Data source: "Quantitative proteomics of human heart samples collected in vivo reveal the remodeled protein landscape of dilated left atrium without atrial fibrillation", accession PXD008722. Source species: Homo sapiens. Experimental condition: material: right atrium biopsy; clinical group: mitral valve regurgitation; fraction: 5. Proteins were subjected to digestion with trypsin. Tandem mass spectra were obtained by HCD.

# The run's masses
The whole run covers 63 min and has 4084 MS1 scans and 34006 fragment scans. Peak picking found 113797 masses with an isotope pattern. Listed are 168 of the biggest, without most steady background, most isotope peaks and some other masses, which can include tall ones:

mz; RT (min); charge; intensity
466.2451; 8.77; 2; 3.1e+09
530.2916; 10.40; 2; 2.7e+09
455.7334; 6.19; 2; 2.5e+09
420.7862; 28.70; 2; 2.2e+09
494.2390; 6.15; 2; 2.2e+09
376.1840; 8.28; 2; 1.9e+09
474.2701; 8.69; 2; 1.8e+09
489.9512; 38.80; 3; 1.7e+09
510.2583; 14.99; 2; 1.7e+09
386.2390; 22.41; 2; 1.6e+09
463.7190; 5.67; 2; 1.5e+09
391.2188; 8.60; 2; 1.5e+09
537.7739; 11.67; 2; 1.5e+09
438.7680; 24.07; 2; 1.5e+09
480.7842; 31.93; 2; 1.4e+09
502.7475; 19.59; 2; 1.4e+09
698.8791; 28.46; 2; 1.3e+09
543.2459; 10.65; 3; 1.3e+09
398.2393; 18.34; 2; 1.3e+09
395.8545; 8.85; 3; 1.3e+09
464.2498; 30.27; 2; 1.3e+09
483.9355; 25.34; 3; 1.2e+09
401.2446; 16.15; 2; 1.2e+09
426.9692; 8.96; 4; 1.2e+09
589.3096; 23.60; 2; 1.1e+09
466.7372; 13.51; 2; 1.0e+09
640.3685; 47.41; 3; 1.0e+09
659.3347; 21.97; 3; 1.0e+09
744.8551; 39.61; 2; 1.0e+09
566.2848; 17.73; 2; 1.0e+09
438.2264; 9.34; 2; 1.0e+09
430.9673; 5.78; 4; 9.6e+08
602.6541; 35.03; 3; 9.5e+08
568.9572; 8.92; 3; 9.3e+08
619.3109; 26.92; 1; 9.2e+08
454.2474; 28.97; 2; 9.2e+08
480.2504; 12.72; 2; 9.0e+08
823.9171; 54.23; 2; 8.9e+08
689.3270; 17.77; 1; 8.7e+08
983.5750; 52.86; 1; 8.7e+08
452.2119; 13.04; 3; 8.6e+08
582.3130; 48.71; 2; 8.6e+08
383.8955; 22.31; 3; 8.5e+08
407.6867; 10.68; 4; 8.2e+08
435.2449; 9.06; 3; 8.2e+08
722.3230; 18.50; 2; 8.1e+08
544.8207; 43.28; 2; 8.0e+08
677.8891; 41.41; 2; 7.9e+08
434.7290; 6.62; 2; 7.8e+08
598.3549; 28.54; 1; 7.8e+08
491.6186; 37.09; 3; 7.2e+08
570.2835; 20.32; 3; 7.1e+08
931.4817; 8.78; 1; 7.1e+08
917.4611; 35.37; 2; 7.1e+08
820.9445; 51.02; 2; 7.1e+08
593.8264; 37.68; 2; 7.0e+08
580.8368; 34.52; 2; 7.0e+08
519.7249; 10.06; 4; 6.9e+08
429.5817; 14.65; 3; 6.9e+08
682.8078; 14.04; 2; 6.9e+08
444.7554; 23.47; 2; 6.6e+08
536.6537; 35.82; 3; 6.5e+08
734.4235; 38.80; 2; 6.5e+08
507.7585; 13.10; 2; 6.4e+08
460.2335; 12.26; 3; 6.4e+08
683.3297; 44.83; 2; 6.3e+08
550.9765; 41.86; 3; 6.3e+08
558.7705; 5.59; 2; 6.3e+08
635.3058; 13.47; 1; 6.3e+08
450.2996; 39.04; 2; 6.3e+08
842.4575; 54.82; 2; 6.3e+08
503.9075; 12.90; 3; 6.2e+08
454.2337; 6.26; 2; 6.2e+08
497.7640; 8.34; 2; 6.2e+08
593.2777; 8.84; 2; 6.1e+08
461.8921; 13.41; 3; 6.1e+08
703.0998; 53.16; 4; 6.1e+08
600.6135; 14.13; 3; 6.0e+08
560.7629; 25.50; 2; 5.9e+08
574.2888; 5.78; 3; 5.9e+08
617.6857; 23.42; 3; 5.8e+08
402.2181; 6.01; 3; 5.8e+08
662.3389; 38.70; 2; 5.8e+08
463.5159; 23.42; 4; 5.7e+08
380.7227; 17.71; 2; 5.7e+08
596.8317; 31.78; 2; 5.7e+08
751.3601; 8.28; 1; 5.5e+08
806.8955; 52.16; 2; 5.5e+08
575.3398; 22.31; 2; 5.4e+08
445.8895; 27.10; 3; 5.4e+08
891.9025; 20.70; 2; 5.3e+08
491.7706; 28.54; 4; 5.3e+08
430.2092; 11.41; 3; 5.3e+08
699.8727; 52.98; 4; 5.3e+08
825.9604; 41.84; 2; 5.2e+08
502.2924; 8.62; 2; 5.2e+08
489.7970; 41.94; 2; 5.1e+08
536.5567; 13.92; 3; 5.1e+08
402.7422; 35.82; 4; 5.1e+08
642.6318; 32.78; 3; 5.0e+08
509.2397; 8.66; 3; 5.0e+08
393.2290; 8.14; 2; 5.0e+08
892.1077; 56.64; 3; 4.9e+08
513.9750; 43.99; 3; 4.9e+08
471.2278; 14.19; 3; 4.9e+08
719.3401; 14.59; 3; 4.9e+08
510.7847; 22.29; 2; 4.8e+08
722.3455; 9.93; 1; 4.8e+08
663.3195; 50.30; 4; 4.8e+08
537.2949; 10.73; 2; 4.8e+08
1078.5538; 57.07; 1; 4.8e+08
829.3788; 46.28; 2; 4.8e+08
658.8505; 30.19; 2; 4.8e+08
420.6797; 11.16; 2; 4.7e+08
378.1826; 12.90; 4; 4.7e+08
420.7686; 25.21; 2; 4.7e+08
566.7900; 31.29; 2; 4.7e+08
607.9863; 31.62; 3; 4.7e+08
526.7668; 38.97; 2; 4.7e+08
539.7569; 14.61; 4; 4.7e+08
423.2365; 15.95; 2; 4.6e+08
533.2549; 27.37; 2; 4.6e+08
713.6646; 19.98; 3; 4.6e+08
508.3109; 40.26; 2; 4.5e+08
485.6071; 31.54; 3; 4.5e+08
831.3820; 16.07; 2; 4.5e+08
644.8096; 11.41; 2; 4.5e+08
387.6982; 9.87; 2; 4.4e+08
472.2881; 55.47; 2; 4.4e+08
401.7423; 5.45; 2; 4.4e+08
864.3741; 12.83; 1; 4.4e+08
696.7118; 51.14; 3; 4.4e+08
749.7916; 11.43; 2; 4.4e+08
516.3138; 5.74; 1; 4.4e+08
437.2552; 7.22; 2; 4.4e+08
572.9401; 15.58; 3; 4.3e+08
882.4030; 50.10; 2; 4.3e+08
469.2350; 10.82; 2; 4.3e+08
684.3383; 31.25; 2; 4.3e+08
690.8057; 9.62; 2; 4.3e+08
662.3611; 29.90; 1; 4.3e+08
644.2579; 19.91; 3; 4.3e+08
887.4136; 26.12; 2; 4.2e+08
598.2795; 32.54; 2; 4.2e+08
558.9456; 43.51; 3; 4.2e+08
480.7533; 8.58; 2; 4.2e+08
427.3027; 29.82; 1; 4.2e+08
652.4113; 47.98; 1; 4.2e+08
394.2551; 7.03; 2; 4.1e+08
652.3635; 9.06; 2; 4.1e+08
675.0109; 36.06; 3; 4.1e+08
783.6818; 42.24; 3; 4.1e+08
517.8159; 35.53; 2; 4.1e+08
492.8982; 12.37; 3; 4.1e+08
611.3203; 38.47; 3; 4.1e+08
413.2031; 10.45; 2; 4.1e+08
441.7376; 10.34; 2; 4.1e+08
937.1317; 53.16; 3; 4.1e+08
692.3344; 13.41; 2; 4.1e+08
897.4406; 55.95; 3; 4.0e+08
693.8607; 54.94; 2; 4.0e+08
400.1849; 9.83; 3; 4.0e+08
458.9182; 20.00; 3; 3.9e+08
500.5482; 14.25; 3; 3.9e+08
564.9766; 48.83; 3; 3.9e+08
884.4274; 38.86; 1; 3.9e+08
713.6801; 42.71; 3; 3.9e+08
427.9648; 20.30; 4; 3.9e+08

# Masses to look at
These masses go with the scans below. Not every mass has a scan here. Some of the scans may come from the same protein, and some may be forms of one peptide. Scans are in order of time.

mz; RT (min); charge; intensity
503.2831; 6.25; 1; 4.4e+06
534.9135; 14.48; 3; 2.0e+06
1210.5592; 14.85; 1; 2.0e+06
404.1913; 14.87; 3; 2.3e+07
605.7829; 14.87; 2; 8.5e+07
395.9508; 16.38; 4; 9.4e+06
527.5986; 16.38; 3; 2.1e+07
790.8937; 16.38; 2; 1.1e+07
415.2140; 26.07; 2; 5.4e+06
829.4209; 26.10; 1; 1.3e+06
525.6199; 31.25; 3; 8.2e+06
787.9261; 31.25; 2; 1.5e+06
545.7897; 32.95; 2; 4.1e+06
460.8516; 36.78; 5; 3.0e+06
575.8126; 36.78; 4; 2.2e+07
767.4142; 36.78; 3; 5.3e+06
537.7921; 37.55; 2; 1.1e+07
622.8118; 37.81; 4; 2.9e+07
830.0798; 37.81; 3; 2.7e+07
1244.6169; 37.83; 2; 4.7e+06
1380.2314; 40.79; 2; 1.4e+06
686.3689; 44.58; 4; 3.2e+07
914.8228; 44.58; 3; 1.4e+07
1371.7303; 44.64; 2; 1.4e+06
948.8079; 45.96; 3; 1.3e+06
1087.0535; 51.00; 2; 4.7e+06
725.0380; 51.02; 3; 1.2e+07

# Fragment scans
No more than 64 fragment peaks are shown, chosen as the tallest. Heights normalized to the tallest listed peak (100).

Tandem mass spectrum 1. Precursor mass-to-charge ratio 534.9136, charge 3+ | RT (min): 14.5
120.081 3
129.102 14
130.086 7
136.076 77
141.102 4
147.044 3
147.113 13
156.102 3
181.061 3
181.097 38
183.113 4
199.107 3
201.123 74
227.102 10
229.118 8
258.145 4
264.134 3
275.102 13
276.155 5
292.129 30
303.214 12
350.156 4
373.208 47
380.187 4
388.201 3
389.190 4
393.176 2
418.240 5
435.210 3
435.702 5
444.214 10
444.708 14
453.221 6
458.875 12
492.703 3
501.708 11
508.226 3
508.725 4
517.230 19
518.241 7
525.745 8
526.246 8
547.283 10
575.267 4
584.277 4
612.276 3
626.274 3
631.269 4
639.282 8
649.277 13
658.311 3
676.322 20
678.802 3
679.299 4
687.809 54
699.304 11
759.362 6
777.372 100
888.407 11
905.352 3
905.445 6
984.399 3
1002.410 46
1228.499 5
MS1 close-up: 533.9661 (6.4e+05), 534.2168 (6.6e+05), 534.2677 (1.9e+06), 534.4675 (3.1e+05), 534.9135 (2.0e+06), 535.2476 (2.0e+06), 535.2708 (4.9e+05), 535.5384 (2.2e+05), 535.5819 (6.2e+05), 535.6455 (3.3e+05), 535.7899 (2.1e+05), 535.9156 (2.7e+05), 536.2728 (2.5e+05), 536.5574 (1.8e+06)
Labelled peaks: 129.10 y1-H2O | 130.09 y1-NH3 | 147.11 y1 | 201.12 a2 | 229.12 b2 | 258.15 y2-H2O | 276.16 y2 | 373.21 y3 | 458.88 y12+++ | 575.27 y5 | 584.28 internal PNRTD | 639.28 y11++ | 678.80 y12-H2O++ | 679.30 y12-NH3++ | 687.81 y12++ | 699.30 internal PNRTDD
Sequence: DLPNRTDDTSDPEK (prob. 99%)
Protein: Ryanodine receptor 2 (RYR2, Q92736)

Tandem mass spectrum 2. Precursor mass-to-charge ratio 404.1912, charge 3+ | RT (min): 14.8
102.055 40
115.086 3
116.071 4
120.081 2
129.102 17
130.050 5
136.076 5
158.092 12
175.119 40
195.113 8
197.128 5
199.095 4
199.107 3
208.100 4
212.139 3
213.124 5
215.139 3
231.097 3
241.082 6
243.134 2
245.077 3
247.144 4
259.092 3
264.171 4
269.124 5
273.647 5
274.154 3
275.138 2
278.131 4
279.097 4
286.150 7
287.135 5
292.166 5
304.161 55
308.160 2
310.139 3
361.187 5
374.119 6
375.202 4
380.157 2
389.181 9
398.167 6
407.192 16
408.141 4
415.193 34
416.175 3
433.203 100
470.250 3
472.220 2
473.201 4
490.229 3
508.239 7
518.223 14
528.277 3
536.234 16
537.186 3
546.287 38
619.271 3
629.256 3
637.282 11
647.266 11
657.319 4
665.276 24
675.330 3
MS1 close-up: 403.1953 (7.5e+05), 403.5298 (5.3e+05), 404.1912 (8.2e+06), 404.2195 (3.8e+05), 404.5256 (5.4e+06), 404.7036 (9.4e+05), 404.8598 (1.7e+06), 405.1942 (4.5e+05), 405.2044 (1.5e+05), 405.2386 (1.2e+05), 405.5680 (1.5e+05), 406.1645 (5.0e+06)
Labelled peaks: 102.06 imm E | 136.08 imm Y | 158.09 y1-NH3 | 175.12 y1 | 208.10 y3-H2O++ | 215.14 internal EL-CO | 231.10 internal EE-CO | 241.08 internal EE-H2O | 243.13 internal EL | 245.08 internal DE | 259.09 internal EE | 264.17 a2 | 273.65 y4++ | 274.15 b2-H2O | 275.14 b2-NH3 | 279.10 internal YD | 286.15 y2-H2O | 287.14 y2-NH3 | 292.17 b2 | 304.16 y2 | 374.12 internal DEE | 389.18 b3-H2O | 407.19 b3 | 408.14 internal YDE | 415.19 y3-H2O | 416.18 y3-NH3 | 433.20 y3 | 508.24 a4 | 518.22 b4-H2O | 528.28 y4-H2O | 536.23 b4 | 537.19 internal YDEE | 546.29 y4 | 637.28 a5 | 647.27 b5-H2O | 657.32 y5-H2O | 665.28 b5 | 675.33 y5
Sequence: KYDEELEER (prob. 99%)
Protein: Transgelin (TAGLN, Q01995)

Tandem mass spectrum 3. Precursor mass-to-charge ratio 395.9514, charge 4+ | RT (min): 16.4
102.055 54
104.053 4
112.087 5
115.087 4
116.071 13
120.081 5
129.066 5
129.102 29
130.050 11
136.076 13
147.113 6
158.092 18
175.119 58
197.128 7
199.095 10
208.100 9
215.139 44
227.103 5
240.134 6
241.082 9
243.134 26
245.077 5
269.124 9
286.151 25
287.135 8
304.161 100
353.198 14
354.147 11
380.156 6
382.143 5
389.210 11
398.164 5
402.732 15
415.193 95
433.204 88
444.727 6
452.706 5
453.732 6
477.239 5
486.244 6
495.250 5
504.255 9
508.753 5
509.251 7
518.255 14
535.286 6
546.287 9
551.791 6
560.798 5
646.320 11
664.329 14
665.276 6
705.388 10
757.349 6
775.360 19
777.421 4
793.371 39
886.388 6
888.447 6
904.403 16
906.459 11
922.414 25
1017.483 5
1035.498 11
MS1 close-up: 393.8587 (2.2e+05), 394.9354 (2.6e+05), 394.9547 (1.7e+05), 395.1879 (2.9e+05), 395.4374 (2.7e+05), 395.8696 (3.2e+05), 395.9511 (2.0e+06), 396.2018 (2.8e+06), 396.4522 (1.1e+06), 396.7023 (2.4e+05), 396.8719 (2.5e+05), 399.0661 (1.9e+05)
Relative to scan 2, this peptide measures about 370.22 Da heavier. The peaks in common include scan 2's y1, y2, y3 and y4. Moved by the same mass: scan 2's b3 to 777.42 (b6 here), b4 to 906.46 (b7 here), b5 to 1035.50 (b8 here).
Labelled peaks: 102.06 imm E | 112.09 imm R-NH3 | 136.08 imm Y | 158.09 y1-NH3 | 175.12 y1 | 208.10 y3-H2O++ | 215.14 a2 | 243.13 b2 | 245.08 internal DE | 286.15 y2-H2O | 287.14 y2-NH3 | 304.16 y2 | 389.21 b6++ | 415.19 y3-H2O | 433.20 y3 | 444.73 b7-H2O++ | 453.73 b7++ | 509.25 b8-H2O++ | 518.26 b8++ | 535.29 internal KKYD | 546.29 y4 | 777.42 b6 | 888.45 b7-H2O | 906.46 b7 | 1017.48 b8-H2O | 1035.50 b8
Sequence: IEKKYDEELEER (prob. 99%)
Protein: Transgelin (TAGLN, Q01995)

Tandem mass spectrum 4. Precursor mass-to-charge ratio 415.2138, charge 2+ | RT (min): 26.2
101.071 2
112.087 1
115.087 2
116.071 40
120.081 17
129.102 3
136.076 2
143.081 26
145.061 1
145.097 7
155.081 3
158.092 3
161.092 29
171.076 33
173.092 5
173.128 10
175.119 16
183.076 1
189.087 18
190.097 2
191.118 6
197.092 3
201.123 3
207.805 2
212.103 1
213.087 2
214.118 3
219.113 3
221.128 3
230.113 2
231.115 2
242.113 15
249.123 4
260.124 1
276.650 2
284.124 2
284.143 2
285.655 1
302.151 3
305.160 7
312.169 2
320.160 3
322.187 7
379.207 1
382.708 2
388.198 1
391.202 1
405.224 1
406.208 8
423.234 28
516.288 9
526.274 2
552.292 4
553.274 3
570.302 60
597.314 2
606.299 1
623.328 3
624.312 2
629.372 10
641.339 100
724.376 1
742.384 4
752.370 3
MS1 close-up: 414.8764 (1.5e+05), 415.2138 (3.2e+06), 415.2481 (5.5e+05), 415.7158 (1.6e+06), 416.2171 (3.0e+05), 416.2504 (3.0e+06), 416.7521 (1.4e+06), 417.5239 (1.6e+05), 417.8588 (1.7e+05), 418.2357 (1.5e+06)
Labelled peaks: 112.09 imm R-NH3 | 120.08 imm F | 145.10 internal TA-CO | 155.08 internal TA-H2O | 158.09 y1-NH3 | 161.09 a2 | 171.08 b2-H2O | 173.09 internal TA | 175.12 y1 | 189.09 b2 | 191.12 internal AF-CO | 219.11 internal AF | 221.13 internal FT-CO | 242.11 b3-H2O | 249.12 internal FT | 260.12 b3 | 276.65 y4-H2O++ | 285.66 y4++ | 302.15 internal TAF-H2O | 305.16 y2-NH3 | 312.17 y5-H2O++ | 320.16 internal TAF | 322.19 y2 | 405.22 y3-H2O | 406.21 p-H2O++ | 423.23 y3 | 552.29 y4-H2O | 553.27 y4-NH3 | 570.30 y4 | 623.33 y5-H2O | 624.31 y5-NH3 | 641.34 y5 | 724.38 y6-H2O | 742.38 y6
Sequence: STAFTFR (prob. 99%)
Protein: Ryanodine receptor 2 (RYR2, Q92736)

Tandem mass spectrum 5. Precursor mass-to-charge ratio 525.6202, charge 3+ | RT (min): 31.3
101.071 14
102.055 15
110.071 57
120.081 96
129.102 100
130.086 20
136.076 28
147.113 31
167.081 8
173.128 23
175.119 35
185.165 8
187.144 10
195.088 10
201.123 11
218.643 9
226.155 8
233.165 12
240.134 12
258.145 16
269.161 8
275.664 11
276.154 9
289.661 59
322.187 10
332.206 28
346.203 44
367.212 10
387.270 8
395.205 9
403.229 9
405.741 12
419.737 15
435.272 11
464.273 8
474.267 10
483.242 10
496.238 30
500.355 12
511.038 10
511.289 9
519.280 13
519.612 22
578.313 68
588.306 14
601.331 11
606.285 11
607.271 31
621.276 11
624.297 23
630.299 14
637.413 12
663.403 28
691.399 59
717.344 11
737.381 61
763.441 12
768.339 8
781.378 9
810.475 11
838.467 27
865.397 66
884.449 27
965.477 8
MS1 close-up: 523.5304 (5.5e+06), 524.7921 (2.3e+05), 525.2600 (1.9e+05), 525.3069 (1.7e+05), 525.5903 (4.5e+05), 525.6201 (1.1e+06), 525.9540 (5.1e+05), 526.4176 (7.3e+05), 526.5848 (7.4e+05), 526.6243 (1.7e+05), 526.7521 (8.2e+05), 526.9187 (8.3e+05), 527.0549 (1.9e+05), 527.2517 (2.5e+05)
Labelled peaks: 101.07 imm Q | 102.06 imm E | 110.07 imm H | 120.08 imm F | 129.10 y1-H2O | 130.09 y1-NH3 | 136.08 imm Y | 147.11 y1 | 258.15 y2-H2O | 276.15 y2 | 289.66 b5++ | 346.20 b6++ | 419.74 b7++ | 464.27 b4 | 474.27 internal VNLF | 496.24 y4 | 519.61 p-H2O+++ | 578.31 b5 | 606.29 y5-H2O | 607.27 y5-NH3 | 624.30 y5 | 663.40 a6 | 691.40 b6 | 737.38 y6 | 810.48 a7 | 838.47 b7 | 884.45 y7
Sequence: HRAVNLFLQGYEK (prob. 99%)
Protein: Ryanodine receptor 2 (RYR2, Q92736)

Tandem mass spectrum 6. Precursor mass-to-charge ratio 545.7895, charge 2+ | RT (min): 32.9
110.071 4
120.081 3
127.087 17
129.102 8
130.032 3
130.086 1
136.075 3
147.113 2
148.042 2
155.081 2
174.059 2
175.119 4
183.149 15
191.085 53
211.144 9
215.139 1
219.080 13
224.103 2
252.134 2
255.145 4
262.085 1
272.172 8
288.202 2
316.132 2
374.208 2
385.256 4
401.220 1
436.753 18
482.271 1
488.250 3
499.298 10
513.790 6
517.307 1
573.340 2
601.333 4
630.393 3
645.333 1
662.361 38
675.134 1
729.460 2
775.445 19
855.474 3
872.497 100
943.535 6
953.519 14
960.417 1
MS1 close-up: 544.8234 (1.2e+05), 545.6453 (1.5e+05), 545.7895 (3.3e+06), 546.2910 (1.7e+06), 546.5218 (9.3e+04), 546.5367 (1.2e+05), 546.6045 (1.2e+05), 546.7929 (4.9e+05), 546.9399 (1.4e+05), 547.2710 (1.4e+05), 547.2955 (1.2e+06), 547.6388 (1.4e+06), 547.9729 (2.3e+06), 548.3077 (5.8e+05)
Labelled peaks: 136.08 imm Y | 155.08 b2-CH4SO | 175.12 y1 | 183.15 internal PL-CO | 191.09 a2 | 211.14 internal PL | 219.08 b2 | 252.13 b3-CH4SO | 255.15 y2-NH3 | 272.17 y2 | 316.13 b3 | 374.21 internal PLY | 385.26 y3 | 436.75 y7++ | 482.27 y4-NH3 | 488.25 internal PLYN | 499.30 y4 | 513.79 p-CH4SO++ | 601.33 internal PLYNL | 645.33 y5-NH3 | 662.36 y5 | 775.45 y6 | 855.47 y7-NH3 | 872.50 y7 | 943.54 y8
Sequence: M(+15.99)APLYNLPR (prob. 99%)
Protein: Ryanodine receptor 2 (RYR2, Q92736) (or a close relative)

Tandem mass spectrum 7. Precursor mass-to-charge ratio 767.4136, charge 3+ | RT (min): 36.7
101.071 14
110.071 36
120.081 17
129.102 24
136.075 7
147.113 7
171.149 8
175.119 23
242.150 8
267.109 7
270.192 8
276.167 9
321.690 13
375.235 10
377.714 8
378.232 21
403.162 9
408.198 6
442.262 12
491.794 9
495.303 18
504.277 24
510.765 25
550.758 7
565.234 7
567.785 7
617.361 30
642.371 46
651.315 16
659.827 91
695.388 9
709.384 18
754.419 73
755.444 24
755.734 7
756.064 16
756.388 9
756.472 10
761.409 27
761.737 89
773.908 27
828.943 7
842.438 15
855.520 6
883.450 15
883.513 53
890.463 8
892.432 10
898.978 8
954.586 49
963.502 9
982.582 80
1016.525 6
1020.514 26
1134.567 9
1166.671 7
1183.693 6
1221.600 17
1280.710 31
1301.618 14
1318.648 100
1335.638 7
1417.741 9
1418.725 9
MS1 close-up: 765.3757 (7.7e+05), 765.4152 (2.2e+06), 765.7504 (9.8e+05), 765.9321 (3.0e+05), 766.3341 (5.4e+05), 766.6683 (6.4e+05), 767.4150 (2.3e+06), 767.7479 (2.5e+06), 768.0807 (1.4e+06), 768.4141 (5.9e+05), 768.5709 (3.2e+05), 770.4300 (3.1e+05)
Labelled peaks: 101.07 imm Q | 110.07 imm H | 120.08 imm F | 175.12 y1 | 242.15 internal LQ | 267.11 internal HE | 270.19 b2 | 276.17 y2 | 321.69 b5++ | 375.24 y3 | 377.71 y6++ | 378.23 b6++ | 442.26 b7++ | 491.79 b8++ | 495.30 b4 | 504.28 y4 | 510.77 y8++ | 565.23 internal PSNHE | 567.79 y9++ | 617.36 y5 | 642.37 b5 | 651.32 y11-NH3++ | 659.83 y11++ | 709.38 b12++ | 754.42 y6 | 761.41 p-H2O+++ | 761.74 p-NH3+++ | 773.91 b13++ | 842.44 b14++ | 855.52 a7 | 883.51 b7 | 890.46 b15-NH3++ | 898.98 b15++ | 954.59 a8 | 963.50 b16++ | 982.58 b8 | 1020.51 y8 | 1134.57 y9 | 1166.67 b10 | 1221.60 y10 | 1280.71 b11 | 1301.62 y11-NH3 | 1318.65 y11
Sequence: RLPQFLQVPSNHEHIEVTR (prob. 99%)
Protein: Ryanodine receptor 2 (RYR2, Q92736)

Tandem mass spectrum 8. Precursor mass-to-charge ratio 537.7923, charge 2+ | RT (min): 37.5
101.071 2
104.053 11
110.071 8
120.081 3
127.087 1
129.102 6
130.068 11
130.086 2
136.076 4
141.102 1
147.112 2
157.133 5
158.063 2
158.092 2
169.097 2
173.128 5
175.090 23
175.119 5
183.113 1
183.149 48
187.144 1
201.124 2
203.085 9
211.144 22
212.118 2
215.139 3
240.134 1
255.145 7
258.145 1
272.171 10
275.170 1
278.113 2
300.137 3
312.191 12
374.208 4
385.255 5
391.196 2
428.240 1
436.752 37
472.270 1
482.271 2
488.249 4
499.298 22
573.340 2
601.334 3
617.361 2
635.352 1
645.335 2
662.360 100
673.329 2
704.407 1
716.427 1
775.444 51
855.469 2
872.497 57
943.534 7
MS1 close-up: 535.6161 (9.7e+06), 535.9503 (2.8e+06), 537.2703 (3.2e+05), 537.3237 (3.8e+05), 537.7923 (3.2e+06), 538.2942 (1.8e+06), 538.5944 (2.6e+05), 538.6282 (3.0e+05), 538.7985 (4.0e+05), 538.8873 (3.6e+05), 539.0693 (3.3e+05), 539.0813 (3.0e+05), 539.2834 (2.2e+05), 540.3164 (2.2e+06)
Against scan 6, the neutral mass is about 15.99 Da lighter. Recurring here: that scan's y2, y3, y4, y5, y6, y7, y7++ and y8. Shifted by that mass: that scan's b2 to 203.09, b3 to 300.14.
Labelled peaks: 104.05 imm M | 136.08 imm Y | 141.10 internal AP-CO | 158.09 y1-NH3 | 169.10 internal AP | 175.09 a2 | 175.12 y1 | 183.15 internal PL-CO | 203.09 b2 | 211.14 internal PL | 255.15 y2-NH3 | 272.17 y2 | 278.11 internal YN | 300.14 b3 | 374.21 internal PLY | 385.26 y3 | 391.20 internal LYN | 428.24 y7-NH3++ | 436.75 y7++ | 472.27 y8++ | 482.27 y4-NH3 | 488.25 internal PLYN | 499.30 y4 | 601.33 internal PLYNL | 645.34 y5-NH3 | 662.36 y5 | 775.44 y6 | 855.47 y7-NH3 | 872.50 y7 | 943.53 y8
Sequence: MAPLYNLPR (prob. 99%)
Protein: Ryanodine receptor 2 (RYR2, Q92736) (or a close relative)

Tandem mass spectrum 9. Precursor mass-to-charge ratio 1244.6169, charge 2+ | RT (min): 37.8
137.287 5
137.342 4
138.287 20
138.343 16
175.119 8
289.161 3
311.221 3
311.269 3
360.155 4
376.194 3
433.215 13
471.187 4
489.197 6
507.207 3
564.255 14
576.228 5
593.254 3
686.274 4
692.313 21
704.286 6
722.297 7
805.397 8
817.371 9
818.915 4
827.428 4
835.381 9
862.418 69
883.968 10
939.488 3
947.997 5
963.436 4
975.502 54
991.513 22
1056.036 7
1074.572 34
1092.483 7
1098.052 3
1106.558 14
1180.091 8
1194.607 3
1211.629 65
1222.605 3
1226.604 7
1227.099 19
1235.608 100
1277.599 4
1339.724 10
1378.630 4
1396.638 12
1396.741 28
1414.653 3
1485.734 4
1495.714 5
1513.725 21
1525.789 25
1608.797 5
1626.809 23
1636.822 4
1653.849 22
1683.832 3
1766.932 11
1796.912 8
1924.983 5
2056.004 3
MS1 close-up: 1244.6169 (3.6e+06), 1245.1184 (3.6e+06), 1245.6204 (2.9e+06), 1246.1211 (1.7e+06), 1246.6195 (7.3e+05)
Labelled peaks: 175.12 y1 | 289.16 y2 | 360.16 b3-H2O | 376.19 y3 | 433.22 y4 | 489.20 b4-H2O | 507.21 b4 | 564.26 y5 | 576.23 b5-H2O | 692.31 y6 | 704.29 b6-H2O | 722.30 b6 | 805.40 y7 | 817.37 b7-H2O | 818.92 y15-NH3++ | 827.43 y15++ | 835.38 b7 | 862.42 y8 | 883.97 y16++ | 939.49 y17-NH3++ | 948.00 y17++ | 963.44 b8 | 975.50 y9 | 991.51 y18++ | 1056.04 y19++ | 1074.57 y10 | 1092.48 b9 | 1098.05 y20-NH3++ | 1106.56 y20++ | 1180.09 y21++ | 1194.61 y11-NH3 | 1211.63 y11 | 1235.61 p-H2O++ | 1277.60 b11 | 1339.72 y12 | 1396.64 b12-H2O | 1396.74 y13 | 1414.65 b12 | 1485.73 a13 | 1495.71 b13-H2O | 1513.73 b13 | 1525.79 y14 | 1608.80 b14-H2O | 1626.81 b14 | 1636.82 y15-NH3 | 1653.85 y15 | 1683.83 b15 | 1766.93 y16 | 1796.91 b16 | 1924.98 b17 | 2056.00 b18
Sequence: EFTESQLQEGKHVIGLQMGSNR (prob. 99%)
Protein: Transgelin (TAGLN, Q01995)

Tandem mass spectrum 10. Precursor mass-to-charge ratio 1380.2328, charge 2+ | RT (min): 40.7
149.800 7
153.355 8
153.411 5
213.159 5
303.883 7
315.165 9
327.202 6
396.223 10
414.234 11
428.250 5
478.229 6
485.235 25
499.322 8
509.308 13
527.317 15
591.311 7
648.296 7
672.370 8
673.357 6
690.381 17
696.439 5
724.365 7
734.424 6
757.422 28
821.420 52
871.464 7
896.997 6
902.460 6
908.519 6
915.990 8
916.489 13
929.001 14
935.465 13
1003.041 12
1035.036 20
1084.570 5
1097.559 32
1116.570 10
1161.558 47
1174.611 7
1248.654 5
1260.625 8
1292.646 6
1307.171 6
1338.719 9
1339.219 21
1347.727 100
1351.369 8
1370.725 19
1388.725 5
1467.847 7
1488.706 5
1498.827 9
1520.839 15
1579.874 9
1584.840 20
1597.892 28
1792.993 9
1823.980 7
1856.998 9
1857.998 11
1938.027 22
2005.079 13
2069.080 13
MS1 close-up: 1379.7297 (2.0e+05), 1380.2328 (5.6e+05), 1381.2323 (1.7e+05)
Labelled peaks: 213.16 b2 | 315.17 internal NSL | 327.20 b3 | 396.22 b4-H2O | 414.23 b4 | 478.23 internal NSLY | 485.24 internal PDGSK | 499.32 a5 | 509.31 b5-H2O | 527.32 b5 | 672.37 b6-H2O | 673.36 b6-NH3 | 690.38 b6 | 724.37 y6 | 757.42 y7-CH4SO | 821.42 y7 | 871.46 y8-CH4SO | 897.00 y17-CH4SO++ | 902.46 b8 | 929.00 y17++ | 935.47 y8 | 1003.04 y19-CH4SO++ | 1035.04 y19++ | 1084.57 y20-CH4SO++ | 1097.56 y10-CH4SO | 1116.57 y20++ | 1161.56 y10 | 1174.61 b11 | 1260.63 y11 | 1347.73 p-CH4SO++ | 1370.73 b13 | 1388.73 y12 | 1498.83 b14 | 1520.84 y14-CH4SO | 1579.87 b15-H2O | 1584.84 y14 | 1597.89 b15 | 1792.99 y17-CH4SO | 1823.98 b17 | 1857.00 y17 | 1858.00 y17 iso1 | 1938.03 b18 | 2005.08 y19-CH4SO | 2069.08 y19
Sequence: LVNSLYPDGSKPVKVPENPPSM(+15.99)VFK at M+1 (prob. 95%)
Protein: Transgelin (TAGLN, Q01995)

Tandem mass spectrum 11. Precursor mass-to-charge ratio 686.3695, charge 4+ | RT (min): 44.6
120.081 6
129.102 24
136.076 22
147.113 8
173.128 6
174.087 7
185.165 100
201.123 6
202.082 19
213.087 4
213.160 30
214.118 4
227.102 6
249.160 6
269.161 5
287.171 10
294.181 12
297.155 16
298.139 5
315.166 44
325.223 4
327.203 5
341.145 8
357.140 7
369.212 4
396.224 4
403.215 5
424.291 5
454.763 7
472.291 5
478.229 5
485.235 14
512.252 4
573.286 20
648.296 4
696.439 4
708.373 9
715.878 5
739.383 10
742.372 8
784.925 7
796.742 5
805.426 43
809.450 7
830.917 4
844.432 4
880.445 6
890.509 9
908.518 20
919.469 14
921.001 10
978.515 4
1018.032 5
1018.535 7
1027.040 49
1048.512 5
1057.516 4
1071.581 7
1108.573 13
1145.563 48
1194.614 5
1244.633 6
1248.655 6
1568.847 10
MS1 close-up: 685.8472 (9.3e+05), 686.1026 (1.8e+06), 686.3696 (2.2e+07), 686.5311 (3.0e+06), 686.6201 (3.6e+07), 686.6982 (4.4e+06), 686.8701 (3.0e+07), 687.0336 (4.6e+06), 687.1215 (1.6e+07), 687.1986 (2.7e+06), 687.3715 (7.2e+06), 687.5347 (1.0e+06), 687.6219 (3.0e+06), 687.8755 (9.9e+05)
Labelled peaks: 120.08 imm F | 129.10 y1-H2O | 136.08 imm Y | 147.11 y1 | 173.13 internal SL-CO | 174.09 internal NS-CO | 185.17 a2 | 201.12 internal SL | 202.08 internal NS | 213.09 internal PD | 213.16 b2 | 214.12 internal VN | 227.10 internal PE | 294.18 y2 | 297.16 y5-H2O++ | 315.17 internal NSL | 325.22 internal KPV | 327.20 b3 | 341.15 internal PEN | 357.14 internal PDGS | 396.22 b4-H2O | 403.22 y7++ | 424.29 internal PVKV | 478.23 internal NSLY | 485.24 internal PDGSK | 512.25 internal PPSMV | 573.29 y10++ | 708.37 y6 | 739.38 y20+++ | 784.93 y14++ | 805.43 y7 | 919.47 y8 | 921.00 y17++ | 978.52 y18++ | 1018.54 y19-NH3++ | 1027.04 y19++ | 1048.51 y9 | 1108.57 y20++ | 1145.56 y10 | 1244.63 y11 | 1568.85 y14
Sequence: LVNSLYPDGSKPVKVPENPPSMVFK (prob. 99%)
Protein: Transgelin (TAGLN, Q01995)

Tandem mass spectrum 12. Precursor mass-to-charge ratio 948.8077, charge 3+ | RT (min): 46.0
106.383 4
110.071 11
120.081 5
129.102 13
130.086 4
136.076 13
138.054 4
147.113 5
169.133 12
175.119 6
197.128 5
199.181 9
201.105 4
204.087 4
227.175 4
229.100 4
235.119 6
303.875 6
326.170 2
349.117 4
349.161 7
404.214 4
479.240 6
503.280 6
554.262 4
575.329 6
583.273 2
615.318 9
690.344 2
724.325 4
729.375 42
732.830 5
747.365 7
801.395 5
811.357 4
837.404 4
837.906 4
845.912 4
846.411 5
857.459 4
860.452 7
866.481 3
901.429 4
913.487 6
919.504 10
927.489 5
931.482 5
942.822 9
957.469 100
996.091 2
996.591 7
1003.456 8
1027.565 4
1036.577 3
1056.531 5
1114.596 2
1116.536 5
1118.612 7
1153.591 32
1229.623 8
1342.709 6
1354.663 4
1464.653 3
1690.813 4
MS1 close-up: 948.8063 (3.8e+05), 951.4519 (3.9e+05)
Labelled peaks: 110.07 imm H | 129.10 y1-H2O | 130.09 y1-NH3 | 147.11 y1 | 169.13 internal PV-CO | 197.13 internal PV | 199.18 a2 | 201.11 internal PM-CO | 227.18 b2 | 229.10 internal PM | 235.12 internal PH | 326.17 internal PEV | 349.12 internal M(+15.99)SN | 349.16 internal PHN | 404.21 y3 | 479.24 y8++ | 503.28 y4 | 554.26 internal PMPEV | 575.33 b5 | 583.27 internal PEVQE | 615.32 b12++ | 729.38 y6 | 837.40 b16-NH3++ | 837.91 b16-NH3++ iso1 | 845.91 b16++ | 846.41 b16++ iso1 | 857.46 b8 | 957.47 y8 | 1027.57 b10 | 1056.53 y9 | 1114.60 b11 | 1153.59 y10 | 1229.62 b12 | 1342.71 b13 | 1354.66 y12 | 1690.81 b16
Sequence: LIPHNPNAGLSDLM(+15.99)SNPVPMPEVQEK at M+1 (prob. 99%)
Protein: Ryanodine receptor 2 (RYR2, Q92736)

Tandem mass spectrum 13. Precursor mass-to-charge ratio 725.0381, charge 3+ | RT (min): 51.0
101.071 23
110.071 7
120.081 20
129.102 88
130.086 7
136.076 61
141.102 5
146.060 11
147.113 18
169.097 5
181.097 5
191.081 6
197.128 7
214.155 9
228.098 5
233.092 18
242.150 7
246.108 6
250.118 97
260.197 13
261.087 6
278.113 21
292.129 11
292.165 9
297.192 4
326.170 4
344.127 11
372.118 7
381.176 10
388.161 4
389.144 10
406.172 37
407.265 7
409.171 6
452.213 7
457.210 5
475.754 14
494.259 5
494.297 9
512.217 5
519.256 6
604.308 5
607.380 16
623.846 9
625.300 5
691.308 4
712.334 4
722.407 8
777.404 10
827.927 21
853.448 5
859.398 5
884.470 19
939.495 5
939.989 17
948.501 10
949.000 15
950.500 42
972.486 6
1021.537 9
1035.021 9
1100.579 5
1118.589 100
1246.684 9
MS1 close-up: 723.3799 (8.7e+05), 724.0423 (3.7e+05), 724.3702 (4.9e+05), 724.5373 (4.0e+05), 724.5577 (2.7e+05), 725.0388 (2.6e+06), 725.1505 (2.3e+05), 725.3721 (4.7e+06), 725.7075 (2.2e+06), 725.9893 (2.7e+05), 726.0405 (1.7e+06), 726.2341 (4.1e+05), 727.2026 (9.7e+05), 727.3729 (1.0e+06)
Labelled peaks: 101.07 imm Q | 120.08 imm F | 129.10 y1-H2O | 130.09 y1-NH3 | 136.08 imm Y | 141.10 internal PA-CO | 147.11 y1 | 169.10 internal PA | 214.16 internal QL-CO | 228.10 internal TSG-H2O | 242.15 internal QL | 246.11 internal TSG | 250.12 a2 | 260.20 y2 | 261.09 b2-NH3 | 278.11 b2 | 292.13 internal YQ | 292.17 internal YK | 297.19 internal KPA | 344.13 internal PMD | 388.16 b3-H2O | 389.14 b3-NH3 | 406.17 b3 | 407.27 y3 | 409.17 internal TSGY | 457.21 internal PMDL | 475.75 y8++ | 494.30 y4 | 512.22 internal PAPMD | 519.26 b4 | 607.38 y5 | 623.85 y11++ | 625.30 internal PAPMDL | 691.31 internal PMDLSF | 722.41 y6 | 777.40 y14++ | 827.93 y15++ | 853.45 y7 | 884.47 y16++ | 939.50 y17-H2O++ | 939.99 y17-NH3++ | 948.50 y17++ | 949.00 y17++ iso1 | 950.50 y8 | 1021.54 y9 | 1100.58 y10-H2O | 1118.59 y10 | 1246.68 y11
Sequence: NYQLTSGYKPAPMDLSFIK (prob. 99%)
Protein: Ryanodine receptor 2 (RYR2, Q92736)

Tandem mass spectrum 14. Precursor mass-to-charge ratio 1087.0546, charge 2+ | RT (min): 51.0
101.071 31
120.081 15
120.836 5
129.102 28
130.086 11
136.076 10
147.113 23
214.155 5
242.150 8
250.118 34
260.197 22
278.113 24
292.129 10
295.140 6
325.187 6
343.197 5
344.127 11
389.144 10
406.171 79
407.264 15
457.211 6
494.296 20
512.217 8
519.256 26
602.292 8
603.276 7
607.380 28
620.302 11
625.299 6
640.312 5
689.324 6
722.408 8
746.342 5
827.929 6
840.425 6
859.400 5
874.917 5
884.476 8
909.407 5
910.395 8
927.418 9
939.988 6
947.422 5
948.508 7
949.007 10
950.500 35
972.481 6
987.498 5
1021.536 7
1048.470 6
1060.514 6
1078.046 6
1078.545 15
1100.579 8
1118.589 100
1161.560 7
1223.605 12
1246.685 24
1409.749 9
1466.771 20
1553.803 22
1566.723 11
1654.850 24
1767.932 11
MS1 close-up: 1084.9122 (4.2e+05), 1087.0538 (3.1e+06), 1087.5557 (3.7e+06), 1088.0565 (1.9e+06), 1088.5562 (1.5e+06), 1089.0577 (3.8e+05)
Same neutral mass as scan 13, at another charge and at about the same time. The peaks in common include scan 13's y6, y8, y9, y10, y11, y15++, y16++ and y17++.
Labelled peaks: 101.07 imm Q | 120.08 imm F | 129.10 y1-H2O | 130.09 y1-NH3 | 136.08 imm Y | 147.11 y1 | 214.16 internal QL-CO | 242.15 internal QL | 250.12 a2 | 260.20 y2 | 278.11 b2 | 292.13 internal YQ | 325.19 internal QLT-H2O | 343.20 internal QLT | 344.13 internal PMD | 389.14 b3-NH3 | 406.17 b3 | 407.26 y3 | 457.21 internal PMDL | 494.30 y4 | 512.22 internal PAPMD | 519.26 b4 | 602.29 b5-H2O | 603.28 b5-NH3 | 607.38 y5 | 620.30 b5 | 625.30 internal PAPMDL | 689.32 b6-H2O | 722.41 y6 | 746.34 b7-H2O | 827.93 y15++ | 874.92 b16-H2O++ | 884.48 y16++ | 909.41 b8-H2O | 910.40 b8-NH3 | 927.42 b8 | 939.99 y17-NH3++ | 948.51 y17++ | 949.01 y17++ iso1 | 950.50 y8 | 1021.54 y9 | 1078.05 p-H2O++ | 1078.55 p-NH3++ | 1100.58 y10-H2O | 1118.59 y10 | 1223.61 b11 | 1246.69 y11 | 1409.75 y12 | 1466.77 y13 | 1553.80 y14 | 1566.72 b14 | 1654.85 y15 | 1767.93 y16
Sequence: NYQLTSGYKPAPMDLSFIK (prob. 99%)
Protein: Ryanodine receptor 2 (RYR2, Q92736)

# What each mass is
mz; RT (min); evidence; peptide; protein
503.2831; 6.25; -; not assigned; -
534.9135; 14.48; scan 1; DLPNRTDDTSDPEK; RYR2
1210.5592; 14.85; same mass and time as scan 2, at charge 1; KYDEELEER; TAGLN
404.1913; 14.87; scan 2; KYDEELEER; TAGLN
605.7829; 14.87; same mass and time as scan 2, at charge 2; KYDEELEER; TAGLN
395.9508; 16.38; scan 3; IEKKYDEELEER; TAGLN
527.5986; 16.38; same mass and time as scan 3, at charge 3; IEKKYDEELEER; TAGLN
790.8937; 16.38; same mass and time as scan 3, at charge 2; IEKKYDEELEER; TAGLN
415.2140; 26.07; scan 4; STAFTFR; RYR2
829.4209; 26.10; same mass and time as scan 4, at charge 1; STAFTFR; RYR2
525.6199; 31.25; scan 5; HRAVNLFLQGYEK; RYR2
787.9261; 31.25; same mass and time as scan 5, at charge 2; HRAVNLFLQGYEK; RYR2
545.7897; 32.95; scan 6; M(+15.99)APLYNLPR; RYR2 (or a close relative)
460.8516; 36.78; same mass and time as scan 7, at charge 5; RLPQFLQVPSNHEHIEVTR; RYR2
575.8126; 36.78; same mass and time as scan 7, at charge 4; RLPQFLQVPSNHEHIEVTR; RYR2
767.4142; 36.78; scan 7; RLPQFLQVPSNHEHIEVTR; RYR2
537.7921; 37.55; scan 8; MAPLYNLPR; RYR2 (or a close relative)
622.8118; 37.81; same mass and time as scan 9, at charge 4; EFTESQLQEGKHVIGLQMGSNR; TAGLN
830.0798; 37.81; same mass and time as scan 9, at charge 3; EFTESQLQEGKHVIGLQMGSNR; TAGLN
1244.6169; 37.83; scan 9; EFTESQLQEGKHVIGLQMGSNR; TAGLN
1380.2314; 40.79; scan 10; LVNSLYPDGSKPVKVPENPPSM(+15.99)VFK at M+1; TAGLN
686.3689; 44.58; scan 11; LVNSLYPDGSKPVKVPENPPSMVFK; TAGLN
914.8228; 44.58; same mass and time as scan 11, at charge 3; LVNSLYPDGSKPVKVPENPPSMVFK; TAGLN
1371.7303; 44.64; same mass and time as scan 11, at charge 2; LVNSLYPDGSKPVKVPENPPSMVFK; TAGLN
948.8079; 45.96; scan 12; LIPHNPNAGLSDLM(+15.99)SNPVPMPEVQEK at M+1; RYR2
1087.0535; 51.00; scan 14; NYQLTSGYKPAPMDLSFIK; RYR2
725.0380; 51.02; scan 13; NYQLTSGYKPAPMDLSFIK; RYR2

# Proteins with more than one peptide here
- Scans 1, 4, 5, 6, 7, 8, 12, 13 and 14: 7 peptides of Ryanodine receptor 2 (RYR2, Q92736). These scans cover residues 326-332, 969-987, 1254-1272, 3533-3546, 3605-3626 and 4393-4418 of its 4967 residues. 1 of the peptides could also come from a close relative.
- Scans 2, 3, 9, 10 and 11: 4 peptides of Transgelin (TAGLN, Q01995). These scans cover residues 18-29, 65-89 and 162-183 of its 201 residues.